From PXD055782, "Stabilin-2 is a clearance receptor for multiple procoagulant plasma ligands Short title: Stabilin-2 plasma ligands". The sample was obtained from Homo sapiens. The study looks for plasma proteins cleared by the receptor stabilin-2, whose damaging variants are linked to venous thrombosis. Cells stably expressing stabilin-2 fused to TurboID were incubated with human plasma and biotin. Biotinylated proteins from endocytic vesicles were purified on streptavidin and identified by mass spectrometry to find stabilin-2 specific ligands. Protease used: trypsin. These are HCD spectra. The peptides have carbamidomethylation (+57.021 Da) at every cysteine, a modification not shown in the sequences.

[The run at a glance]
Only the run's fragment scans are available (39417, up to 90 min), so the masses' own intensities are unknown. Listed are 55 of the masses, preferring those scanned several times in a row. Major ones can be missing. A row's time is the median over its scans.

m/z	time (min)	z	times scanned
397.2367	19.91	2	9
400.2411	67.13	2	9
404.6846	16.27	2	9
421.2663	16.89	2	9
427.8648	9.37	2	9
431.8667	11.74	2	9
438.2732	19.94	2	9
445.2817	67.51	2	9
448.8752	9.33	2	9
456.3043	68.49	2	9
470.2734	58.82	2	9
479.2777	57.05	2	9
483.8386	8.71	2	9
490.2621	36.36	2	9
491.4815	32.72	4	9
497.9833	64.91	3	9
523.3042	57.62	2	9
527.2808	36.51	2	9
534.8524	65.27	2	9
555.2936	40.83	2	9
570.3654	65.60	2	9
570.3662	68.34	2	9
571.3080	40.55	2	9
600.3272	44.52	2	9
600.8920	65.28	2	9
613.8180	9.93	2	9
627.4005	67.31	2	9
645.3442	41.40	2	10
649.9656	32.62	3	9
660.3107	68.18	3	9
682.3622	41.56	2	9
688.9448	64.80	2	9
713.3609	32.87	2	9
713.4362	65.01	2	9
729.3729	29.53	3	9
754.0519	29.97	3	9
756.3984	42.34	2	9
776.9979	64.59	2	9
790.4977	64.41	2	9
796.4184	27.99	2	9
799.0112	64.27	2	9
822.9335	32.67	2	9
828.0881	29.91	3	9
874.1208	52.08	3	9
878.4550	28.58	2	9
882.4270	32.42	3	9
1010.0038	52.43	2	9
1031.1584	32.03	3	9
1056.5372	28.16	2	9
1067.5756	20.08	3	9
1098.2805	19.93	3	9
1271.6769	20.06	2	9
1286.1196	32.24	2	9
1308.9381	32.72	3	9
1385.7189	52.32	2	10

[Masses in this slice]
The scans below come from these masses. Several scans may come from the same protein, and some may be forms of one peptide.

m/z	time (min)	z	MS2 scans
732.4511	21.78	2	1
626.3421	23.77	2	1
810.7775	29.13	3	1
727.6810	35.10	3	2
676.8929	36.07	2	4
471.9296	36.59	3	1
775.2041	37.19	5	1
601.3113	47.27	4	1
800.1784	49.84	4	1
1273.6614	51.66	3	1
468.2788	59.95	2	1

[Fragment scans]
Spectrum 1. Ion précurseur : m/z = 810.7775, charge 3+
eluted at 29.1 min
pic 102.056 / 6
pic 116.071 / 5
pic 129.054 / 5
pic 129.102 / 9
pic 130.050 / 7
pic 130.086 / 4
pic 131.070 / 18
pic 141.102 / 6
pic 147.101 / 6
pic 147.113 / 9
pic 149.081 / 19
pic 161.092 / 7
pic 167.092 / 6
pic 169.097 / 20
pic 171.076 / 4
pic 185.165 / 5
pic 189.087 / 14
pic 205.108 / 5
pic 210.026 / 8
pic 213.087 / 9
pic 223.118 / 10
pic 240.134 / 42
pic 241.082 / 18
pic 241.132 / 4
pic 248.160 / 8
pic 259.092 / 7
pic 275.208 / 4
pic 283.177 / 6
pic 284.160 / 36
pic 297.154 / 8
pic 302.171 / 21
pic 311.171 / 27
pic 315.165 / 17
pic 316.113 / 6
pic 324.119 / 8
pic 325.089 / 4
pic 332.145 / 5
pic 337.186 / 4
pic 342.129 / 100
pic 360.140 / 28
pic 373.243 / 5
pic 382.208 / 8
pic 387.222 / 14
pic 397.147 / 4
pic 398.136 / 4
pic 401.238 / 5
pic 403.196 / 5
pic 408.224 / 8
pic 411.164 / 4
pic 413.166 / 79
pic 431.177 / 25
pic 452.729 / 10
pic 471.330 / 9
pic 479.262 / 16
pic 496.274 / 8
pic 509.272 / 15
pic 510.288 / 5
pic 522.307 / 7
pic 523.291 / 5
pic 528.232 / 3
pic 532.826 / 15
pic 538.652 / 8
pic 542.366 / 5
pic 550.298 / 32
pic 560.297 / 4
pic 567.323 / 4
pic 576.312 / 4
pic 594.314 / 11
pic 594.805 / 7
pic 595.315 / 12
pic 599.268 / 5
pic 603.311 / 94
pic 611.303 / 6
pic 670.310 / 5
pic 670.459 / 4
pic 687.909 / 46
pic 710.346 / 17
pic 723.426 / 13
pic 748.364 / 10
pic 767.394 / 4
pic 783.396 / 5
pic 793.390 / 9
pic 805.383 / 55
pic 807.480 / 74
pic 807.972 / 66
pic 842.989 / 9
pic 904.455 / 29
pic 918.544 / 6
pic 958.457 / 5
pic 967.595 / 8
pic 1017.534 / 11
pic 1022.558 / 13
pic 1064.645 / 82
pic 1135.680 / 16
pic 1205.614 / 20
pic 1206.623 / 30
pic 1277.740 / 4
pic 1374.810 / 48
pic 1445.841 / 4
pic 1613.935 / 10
Peak labels: none made
Ranking: unknown

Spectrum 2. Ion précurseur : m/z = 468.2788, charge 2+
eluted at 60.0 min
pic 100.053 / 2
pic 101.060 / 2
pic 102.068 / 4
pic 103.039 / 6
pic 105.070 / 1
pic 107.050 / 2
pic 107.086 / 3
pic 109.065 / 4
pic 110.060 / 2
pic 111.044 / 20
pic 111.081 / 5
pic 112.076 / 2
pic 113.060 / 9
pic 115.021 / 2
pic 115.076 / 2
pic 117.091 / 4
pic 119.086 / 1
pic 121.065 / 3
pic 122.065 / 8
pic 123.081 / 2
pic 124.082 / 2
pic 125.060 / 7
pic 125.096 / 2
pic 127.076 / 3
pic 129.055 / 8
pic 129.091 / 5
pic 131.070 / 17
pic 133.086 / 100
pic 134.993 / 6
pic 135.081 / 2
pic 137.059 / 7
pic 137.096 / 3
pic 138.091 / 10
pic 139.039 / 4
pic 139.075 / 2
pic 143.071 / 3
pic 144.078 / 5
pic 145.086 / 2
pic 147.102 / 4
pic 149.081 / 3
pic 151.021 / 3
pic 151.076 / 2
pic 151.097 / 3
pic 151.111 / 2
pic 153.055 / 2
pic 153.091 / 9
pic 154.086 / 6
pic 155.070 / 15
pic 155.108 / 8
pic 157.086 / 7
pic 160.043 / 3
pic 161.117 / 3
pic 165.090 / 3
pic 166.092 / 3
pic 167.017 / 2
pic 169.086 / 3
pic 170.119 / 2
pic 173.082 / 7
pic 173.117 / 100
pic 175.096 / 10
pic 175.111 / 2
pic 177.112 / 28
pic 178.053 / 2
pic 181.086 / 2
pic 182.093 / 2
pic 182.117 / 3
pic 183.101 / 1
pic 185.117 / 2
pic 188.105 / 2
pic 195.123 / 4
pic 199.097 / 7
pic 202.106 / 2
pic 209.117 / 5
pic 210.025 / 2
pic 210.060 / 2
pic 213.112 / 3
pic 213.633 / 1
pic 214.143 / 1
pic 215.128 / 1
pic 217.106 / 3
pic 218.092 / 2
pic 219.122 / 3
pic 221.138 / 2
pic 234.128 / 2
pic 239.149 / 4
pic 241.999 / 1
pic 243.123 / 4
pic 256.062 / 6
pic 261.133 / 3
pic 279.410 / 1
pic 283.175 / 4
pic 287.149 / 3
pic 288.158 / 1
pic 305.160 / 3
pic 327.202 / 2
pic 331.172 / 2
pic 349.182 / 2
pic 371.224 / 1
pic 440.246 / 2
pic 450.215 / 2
Peak labels: none made
Ranking: no peptide assigned

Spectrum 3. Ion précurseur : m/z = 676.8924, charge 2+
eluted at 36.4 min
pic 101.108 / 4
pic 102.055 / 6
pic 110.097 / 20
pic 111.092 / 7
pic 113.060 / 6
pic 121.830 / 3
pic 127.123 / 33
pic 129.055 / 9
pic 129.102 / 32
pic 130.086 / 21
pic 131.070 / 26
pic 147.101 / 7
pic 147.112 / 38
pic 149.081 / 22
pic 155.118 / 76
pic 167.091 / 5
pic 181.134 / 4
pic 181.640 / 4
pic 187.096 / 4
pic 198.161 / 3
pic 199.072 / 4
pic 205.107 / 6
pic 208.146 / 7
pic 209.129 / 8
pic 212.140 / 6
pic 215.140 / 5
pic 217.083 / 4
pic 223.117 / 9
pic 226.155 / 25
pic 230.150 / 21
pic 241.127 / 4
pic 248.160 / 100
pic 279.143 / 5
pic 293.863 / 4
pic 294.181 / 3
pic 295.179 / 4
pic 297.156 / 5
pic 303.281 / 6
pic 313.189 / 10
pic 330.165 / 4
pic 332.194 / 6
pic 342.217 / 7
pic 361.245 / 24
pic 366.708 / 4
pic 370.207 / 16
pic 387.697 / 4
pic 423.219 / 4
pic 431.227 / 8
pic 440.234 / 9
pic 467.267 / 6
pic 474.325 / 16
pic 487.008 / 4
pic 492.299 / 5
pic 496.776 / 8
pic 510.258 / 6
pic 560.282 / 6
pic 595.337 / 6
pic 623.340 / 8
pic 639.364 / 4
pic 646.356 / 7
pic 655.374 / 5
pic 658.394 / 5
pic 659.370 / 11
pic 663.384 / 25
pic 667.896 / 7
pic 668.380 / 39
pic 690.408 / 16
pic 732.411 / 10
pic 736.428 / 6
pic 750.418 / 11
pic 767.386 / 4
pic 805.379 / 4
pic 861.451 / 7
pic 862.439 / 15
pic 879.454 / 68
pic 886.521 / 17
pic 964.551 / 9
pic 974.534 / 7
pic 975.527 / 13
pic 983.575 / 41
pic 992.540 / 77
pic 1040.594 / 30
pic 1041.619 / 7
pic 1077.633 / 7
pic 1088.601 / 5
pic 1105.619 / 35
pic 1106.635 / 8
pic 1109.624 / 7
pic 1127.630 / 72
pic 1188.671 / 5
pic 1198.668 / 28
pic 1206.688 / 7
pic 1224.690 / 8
Peak labels: none made
Ranking: none found

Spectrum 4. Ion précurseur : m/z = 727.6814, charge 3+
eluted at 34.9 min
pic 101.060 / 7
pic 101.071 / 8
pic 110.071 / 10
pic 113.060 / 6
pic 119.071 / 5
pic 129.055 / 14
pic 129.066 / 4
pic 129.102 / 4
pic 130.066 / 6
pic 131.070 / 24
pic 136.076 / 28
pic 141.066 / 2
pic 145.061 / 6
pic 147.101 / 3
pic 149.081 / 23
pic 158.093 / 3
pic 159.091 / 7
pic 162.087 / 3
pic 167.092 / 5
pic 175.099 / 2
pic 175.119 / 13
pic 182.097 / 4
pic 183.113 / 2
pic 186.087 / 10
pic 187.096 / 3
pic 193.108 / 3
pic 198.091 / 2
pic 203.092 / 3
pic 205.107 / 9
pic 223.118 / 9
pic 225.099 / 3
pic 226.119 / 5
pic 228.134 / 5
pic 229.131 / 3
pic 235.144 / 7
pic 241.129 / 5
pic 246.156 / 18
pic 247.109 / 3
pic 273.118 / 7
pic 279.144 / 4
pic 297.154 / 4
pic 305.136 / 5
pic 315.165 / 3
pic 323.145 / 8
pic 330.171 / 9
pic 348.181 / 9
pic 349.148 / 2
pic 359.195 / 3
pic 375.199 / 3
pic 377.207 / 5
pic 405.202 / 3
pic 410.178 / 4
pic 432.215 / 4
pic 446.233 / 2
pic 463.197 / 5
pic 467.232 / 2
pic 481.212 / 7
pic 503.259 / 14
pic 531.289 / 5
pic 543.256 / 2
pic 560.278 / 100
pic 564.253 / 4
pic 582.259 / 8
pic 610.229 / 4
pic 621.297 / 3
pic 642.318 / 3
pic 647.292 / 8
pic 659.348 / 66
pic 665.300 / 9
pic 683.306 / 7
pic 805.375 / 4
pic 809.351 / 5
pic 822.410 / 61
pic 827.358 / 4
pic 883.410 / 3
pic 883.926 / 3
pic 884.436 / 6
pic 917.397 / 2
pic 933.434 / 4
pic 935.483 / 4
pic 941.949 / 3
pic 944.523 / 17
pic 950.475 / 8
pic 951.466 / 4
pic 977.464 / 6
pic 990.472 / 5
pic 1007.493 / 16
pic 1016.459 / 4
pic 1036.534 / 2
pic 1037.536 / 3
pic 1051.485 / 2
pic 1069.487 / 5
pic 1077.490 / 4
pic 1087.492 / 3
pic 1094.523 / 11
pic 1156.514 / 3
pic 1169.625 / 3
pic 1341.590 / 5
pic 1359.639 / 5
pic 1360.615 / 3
Peak labels: a2 = 101.071; b2 = 129.066; imm. Y = 136.076; y1-NH3 = 158.093; y1 = 175.119; b3 = 228.134; y3 = 432.215; y4 = 531.289; b11-H2O++ = 564.253; y5-NH3 = 642.318; y5 = 659.348; y6-NH3 = 805.375; y6 = 822.410; y14++ = 884.436; y15-NH3++ = 933.434; y7 = 935.483; y15++ = 941.949; y16++ = 977.464; b10 = 1016.459; y8 = 1036.534; y8 isotope = 1037.536; b13 = 1359.639
Ranking: {"GAVADTRDTEQ(+0.98)TLYQVQER": "high"}
From: Laminin subunit beta-2 (LAMB2, P55268)

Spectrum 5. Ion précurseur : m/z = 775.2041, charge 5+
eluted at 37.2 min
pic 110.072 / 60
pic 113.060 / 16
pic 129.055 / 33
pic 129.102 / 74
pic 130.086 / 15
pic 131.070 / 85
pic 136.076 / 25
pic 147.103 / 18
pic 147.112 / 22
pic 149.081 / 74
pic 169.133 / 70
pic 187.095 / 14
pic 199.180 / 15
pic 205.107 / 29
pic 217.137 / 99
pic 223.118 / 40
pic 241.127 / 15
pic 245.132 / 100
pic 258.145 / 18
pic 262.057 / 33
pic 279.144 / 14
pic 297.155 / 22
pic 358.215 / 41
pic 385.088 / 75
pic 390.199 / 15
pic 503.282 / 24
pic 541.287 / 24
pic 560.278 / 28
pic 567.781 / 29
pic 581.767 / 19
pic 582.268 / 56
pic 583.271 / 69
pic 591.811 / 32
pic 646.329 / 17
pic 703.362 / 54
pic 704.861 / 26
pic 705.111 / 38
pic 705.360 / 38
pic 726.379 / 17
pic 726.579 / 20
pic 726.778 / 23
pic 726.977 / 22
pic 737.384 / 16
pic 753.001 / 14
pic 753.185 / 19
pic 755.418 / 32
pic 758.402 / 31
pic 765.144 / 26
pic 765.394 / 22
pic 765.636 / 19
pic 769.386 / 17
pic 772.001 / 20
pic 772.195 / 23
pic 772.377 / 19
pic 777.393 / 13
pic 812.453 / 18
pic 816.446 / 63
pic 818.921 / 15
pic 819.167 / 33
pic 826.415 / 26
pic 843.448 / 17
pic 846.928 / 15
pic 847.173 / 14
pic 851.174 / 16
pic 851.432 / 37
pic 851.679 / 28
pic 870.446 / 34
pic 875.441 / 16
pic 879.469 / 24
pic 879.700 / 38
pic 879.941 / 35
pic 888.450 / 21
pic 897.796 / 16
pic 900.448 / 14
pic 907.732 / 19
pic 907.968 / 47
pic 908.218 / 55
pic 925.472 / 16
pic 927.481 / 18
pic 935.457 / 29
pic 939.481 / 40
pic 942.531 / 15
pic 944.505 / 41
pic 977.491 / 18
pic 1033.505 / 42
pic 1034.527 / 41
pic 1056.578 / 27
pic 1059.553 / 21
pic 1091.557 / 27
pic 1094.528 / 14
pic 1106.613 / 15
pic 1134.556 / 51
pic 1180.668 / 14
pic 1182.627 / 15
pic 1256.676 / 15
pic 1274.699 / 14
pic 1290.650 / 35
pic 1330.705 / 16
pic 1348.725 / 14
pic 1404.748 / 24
Peak labels: imm. H = 110.072; y1-H2O = 129.102; y1-NH3 = 130.086; y1 = 147.112; a2 = 217.137; b2 = 245.132; y2-H2O = 258.145; b3 = 358.215; y3 = 390.199; y4 = 503.282; y9++ = 541.287; y10++ = 591.811; y6 = 703.362; y33^5 = 726.379; y33^5 isotope = 726.579; y33^5 2nd isotope = 726.778; y33^5 3rd isotope = 726.977; y7 = 816.446; b15-NH3++ = 818.921; y22+++ = 826.415; y8-NH3 = 927.481; y26+++ = 939.481; b8 = 942.531; y8 = 944.505; y27+++ = 977.491; b9 = 1056.578; y19++ = 1059.553; y30+++ = 1091.557; y31+++ = 1134.556; y10 = 1182.627
Ranking: {"LMLLEKDVNPGGKEETPGQRPAVTETHQLAELNEK": "very high"}
From: Serine/arginine repetitive matrix protein 2 (SRRM2, Q9UQ35)

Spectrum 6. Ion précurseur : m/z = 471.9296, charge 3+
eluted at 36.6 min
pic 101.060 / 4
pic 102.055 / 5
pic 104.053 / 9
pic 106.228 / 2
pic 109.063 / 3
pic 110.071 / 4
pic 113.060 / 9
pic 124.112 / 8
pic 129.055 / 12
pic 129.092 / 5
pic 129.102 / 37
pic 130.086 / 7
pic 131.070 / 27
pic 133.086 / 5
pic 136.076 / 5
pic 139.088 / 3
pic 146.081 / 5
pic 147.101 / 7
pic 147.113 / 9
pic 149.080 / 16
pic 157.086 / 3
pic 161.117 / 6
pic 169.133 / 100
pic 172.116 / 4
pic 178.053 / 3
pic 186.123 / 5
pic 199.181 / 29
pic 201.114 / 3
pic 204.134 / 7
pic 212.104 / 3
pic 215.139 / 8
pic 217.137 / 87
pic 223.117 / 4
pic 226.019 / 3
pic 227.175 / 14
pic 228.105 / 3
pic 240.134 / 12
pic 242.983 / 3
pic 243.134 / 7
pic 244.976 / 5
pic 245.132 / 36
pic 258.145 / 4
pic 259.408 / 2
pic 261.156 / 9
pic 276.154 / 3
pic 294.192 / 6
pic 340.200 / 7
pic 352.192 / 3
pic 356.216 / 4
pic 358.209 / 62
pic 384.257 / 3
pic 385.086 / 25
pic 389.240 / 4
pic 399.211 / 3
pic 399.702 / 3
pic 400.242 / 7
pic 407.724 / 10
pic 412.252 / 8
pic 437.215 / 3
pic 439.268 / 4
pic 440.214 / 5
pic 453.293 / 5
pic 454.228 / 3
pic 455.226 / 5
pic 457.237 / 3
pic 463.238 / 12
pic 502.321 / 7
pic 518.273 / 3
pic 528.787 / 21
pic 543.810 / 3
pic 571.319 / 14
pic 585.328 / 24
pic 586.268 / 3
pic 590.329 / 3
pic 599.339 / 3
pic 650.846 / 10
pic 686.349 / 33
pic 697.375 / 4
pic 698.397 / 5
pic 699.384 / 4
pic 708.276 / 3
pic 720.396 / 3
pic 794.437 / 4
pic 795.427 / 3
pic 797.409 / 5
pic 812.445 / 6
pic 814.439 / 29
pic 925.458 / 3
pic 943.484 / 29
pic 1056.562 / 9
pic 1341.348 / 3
Compared with scan 5, this peptide measures about 2458.22 Da lighter. The peaks in common include that scan's b2, b9 and y1.
Peak labels: imm. E = 102.055; imm. M = 104.053; y1-H2O = 129.102; y1-NH3 = 130.086; y1 = 147.113; y2-H2O = 186.123; internal LL-CO = 199.181; y2 = 204.134; internal NP = 212.104; internal LE-CO = 215.139; a2 = 217.137; internal LL = 227.175; internal EK-H2O = 240.134; internal LE = 243.134; b2 = 245.132; internal EK = 258.145; y3 = 261.156; b3-H2O = 340.200; internal LLE = 356.216; y8-NH3++ = 399.211; y8++ = 407.724; b4-H2O = 453.293; y5-NH3 = 455.226; internal KDVN = 457.237; y9-H2O++ = 463.238; b9++ = 528.787; y6 = 571.319; y11++ = 585.328; y12++ = 650.846; y7 = 686.349; y8-NH3 = 797.409; y8 = 814.439; y9 = 943.484; b9 = 1056.562
Ranking: {"LMLLEKDVNPGGK": "very high"}
From: Serine/arginine repetitive matrix protein 2 (SRRM2, Q9UQ35)

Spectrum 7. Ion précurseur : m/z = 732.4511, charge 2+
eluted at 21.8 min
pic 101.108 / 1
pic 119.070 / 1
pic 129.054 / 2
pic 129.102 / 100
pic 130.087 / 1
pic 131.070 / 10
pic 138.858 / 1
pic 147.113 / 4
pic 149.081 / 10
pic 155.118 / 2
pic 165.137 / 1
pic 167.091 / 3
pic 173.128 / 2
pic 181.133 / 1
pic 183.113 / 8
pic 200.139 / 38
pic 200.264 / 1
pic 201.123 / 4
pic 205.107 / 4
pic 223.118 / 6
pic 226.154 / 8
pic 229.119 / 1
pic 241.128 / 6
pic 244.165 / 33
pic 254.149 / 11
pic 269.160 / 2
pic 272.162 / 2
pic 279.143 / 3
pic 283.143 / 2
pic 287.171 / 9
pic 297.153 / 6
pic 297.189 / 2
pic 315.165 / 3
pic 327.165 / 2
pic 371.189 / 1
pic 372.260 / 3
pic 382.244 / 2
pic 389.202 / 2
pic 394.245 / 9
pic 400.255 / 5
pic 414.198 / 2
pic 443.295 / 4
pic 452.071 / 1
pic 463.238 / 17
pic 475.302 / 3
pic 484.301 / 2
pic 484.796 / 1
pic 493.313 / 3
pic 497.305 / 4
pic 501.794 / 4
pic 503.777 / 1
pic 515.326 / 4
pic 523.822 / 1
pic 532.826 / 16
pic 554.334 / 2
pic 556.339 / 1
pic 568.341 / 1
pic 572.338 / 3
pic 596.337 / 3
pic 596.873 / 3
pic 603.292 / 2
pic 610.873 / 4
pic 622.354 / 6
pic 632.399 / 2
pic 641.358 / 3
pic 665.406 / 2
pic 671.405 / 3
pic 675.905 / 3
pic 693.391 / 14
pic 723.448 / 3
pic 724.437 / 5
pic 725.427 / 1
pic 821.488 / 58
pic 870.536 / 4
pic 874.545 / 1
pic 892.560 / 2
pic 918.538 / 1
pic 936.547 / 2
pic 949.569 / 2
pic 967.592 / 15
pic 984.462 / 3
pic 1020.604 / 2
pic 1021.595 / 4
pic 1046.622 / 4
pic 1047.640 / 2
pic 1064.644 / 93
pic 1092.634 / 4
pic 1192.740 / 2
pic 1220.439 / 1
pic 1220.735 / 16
Peak labels: imm. K = 101.108; y1-H2O = 129.102; y1-NH3 = 130.087; y1 = 147.113; a2 = 173.128; b2-H2O = 183.113; internal AK = 200.139; b2 = 201.123; y2-H2O = 226.154; internal VE = 229.119; y2 = 244.165; b3-H2O = 254.149; internal SAK-H2O = 269.160; b3 = 272.162; internal SAK = 287.171; internal AKP = 297.189; y3 = 372.260; b4-H2O = 382.244; internal AKPP = 394.245; b4 = 400.255; y4 = 443.295; y9++ = 484.301; internal PPAKV = 493.313; b5 = 497.305; y10-H2O++ = 523.822; y10++ = 532.826; y5-H2O = 554.334; y5 = 572.338; internal PAKVEA = 596.337; y11++ = 596.873; b12++ = 610.873; internal PPAKVE = 622.354; y12++ = 632.399; y6 = 671.405; y13++ = 675.905; precursor-H2O++ = 723.448; y8 = 870.536; b9-H2O = 874.545; b9 = 892.560; y9 = 967.592; b10 = 1021.595; y10-H2O = 1046.622; y10 = 1064.644; b11 = 1092.634; y11 = 1192.740; b12 = 1220.735
Ranking: {"LSAKPPAKVEAKPK": "very high"}
From: Non-histone chromosomal protein HMG-14 (HMGN1, P05114)

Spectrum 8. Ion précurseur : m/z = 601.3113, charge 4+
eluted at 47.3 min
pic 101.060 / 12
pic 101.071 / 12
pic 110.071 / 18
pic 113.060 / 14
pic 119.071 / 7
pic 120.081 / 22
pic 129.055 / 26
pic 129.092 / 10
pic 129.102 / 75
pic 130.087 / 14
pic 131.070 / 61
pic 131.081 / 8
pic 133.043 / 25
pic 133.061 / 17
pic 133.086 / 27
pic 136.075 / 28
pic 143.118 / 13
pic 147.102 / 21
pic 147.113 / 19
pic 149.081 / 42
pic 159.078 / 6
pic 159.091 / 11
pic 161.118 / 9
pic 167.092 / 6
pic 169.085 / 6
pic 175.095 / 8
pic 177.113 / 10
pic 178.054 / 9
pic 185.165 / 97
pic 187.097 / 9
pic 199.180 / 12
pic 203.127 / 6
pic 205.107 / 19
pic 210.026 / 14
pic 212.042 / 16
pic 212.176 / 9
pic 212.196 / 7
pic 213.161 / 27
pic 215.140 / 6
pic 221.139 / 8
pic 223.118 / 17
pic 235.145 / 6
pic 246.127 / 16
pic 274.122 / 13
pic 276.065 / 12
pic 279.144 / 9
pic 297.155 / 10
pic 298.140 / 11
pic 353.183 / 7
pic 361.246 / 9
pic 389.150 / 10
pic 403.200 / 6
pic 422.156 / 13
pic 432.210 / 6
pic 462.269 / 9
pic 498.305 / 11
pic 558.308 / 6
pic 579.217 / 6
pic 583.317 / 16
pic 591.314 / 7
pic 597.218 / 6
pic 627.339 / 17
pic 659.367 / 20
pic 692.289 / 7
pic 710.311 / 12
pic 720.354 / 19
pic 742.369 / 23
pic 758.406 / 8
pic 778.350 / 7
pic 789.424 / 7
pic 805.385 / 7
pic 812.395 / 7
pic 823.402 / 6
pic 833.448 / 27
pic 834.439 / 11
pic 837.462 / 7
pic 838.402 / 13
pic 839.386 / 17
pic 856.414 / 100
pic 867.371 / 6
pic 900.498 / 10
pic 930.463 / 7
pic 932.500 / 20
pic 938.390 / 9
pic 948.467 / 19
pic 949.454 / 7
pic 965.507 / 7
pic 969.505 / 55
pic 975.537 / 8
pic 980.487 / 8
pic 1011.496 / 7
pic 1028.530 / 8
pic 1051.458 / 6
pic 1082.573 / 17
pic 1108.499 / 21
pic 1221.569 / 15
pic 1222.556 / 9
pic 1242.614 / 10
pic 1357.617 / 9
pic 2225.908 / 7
Peak labels: imm. H = 110.071; y1-H2O = 129.102; y1-NH3 = 130.087; imm. C(cam) = 133.043; imm. Y = 136.075; y1 = 147.113; a2 = 185.165; b2 = 213.161; y3 = 361.246; internal IDC = 389.150; internal YEE = 422.156; internal GLKY = 462.269; y4 = 498.305; y5 = 627.339; y6 = 742.369; y7-H2O = 838.402; y7-NH3 = 839.386; y7 = 856.414; b8 = 932.500; y8 = 969.505; y9 = 1082.573; y10 = 1242.614; y11 = 1357.617
Ranking: {"VLGLKYEEIDCLINDEHTIK": "very high"}
From: D-glucuronyl C5-epimerase (GLCE, O94923)

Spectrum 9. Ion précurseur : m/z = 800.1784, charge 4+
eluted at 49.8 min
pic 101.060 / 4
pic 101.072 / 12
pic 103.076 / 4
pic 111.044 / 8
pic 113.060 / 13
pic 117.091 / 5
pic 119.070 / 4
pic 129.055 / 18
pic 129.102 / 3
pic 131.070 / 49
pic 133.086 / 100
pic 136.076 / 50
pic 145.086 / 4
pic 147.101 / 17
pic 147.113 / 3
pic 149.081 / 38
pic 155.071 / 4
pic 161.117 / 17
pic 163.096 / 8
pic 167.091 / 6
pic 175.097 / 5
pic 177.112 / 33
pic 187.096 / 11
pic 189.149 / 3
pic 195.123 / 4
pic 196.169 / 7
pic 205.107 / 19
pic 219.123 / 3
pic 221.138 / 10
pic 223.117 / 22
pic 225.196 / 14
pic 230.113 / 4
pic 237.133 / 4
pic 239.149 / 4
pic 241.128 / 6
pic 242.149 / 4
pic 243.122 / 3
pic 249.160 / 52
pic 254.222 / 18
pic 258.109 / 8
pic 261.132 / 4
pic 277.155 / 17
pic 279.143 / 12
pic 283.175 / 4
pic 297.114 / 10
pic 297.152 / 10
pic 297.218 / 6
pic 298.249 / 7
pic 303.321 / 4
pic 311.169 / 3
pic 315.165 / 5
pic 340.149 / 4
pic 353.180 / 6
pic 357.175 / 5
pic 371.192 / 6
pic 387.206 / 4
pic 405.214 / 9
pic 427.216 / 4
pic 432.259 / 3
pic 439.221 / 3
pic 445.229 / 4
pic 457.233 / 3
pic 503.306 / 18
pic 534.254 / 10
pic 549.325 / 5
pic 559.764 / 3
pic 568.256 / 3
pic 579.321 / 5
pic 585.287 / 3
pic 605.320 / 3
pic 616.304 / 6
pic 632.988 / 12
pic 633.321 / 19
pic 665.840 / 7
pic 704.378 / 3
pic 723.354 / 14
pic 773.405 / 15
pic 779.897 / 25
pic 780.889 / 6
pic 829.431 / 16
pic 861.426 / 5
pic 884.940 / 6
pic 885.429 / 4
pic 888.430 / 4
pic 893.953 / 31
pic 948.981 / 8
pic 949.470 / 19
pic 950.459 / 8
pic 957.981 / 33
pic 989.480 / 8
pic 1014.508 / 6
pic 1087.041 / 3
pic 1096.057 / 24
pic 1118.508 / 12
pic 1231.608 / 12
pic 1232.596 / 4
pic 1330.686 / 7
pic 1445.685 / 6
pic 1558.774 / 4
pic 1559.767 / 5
Peak labels: none made
Ranking: no confident match

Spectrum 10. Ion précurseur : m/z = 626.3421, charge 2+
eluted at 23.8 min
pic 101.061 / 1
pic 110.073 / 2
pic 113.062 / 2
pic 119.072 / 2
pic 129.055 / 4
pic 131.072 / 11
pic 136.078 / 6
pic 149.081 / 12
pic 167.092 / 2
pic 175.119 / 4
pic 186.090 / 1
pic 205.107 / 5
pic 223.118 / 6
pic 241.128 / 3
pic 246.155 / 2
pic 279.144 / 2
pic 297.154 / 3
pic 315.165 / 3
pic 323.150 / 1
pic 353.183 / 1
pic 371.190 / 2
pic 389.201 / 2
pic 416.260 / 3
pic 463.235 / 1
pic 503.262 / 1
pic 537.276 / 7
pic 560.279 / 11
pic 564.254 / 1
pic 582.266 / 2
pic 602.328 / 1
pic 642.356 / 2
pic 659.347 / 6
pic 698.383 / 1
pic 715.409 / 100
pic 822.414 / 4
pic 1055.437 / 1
Peak labels: none made
Ranking: unknown

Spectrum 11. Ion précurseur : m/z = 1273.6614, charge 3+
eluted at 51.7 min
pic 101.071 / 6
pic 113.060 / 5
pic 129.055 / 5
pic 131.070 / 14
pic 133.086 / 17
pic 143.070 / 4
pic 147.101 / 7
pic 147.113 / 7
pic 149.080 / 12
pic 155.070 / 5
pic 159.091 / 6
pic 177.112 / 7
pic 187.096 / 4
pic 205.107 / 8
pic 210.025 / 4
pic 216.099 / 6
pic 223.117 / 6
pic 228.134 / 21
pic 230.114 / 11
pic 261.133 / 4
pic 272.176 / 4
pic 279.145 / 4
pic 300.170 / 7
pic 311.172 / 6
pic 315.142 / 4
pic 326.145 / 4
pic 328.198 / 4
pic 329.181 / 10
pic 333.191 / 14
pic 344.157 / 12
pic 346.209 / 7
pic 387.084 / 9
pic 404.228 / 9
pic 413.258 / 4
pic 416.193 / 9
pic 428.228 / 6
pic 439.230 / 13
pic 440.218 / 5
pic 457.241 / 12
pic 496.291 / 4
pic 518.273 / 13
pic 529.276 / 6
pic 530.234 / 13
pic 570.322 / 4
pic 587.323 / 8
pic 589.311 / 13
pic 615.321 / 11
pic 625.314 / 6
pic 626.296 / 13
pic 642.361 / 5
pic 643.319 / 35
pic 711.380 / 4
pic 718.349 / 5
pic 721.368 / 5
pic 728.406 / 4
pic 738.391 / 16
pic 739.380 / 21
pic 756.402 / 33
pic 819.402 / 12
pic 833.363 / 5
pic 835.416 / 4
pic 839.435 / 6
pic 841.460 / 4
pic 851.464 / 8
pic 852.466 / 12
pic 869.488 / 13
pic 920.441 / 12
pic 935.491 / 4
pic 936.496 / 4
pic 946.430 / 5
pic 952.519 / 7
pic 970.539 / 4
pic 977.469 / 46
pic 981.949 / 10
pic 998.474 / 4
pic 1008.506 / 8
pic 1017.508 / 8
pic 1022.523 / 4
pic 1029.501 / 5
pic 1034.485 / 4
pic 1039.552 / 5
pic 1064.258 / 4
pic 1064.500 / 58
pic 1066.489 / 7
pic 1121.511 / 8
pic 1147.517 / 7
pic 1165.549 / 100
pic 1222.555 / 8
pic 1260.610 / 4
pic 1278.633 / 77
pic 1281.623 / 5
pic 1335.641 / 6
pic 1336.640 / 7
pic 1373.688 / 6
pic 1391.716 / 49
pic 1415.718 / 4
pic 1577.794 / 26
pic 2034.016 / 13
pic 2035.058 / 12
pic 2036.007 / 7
Peak labels: none made
Ranking: unassigned

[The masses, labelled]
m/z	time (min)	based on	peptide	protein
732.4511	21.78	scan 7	LSAKPPAKVEAKPK	HMGN1
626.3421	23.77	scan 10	unknown	-
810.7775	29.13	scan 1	unknown	-
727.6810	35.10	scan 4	GAVADTRDTEQ(+0.98)TLYQVQER	LAMB2
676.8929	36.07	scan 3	unknown	-
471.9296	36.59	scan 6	LMLLEKDVNPGGK	SRRM2
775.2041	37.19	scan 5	LMLLEKDVNPGGKEETPGQRPAVTETHQLAELNEK	SRRM2
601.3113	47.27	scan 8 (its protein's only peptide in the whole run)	VLGLKYEEIDCLINDEHTIK	GLCE (rests on one peptide)
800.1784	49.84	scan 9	unknown	-
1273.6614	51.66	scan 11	unknown	-
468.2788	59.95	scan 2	unknown	-

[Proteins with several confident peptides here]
- Scans 5 and 6: 2 peptides of Serine/arginine repetitive matrix protein 2 (SRRM2, Q9UQ35). These scans cover residues 96-130 of its 2752 residues.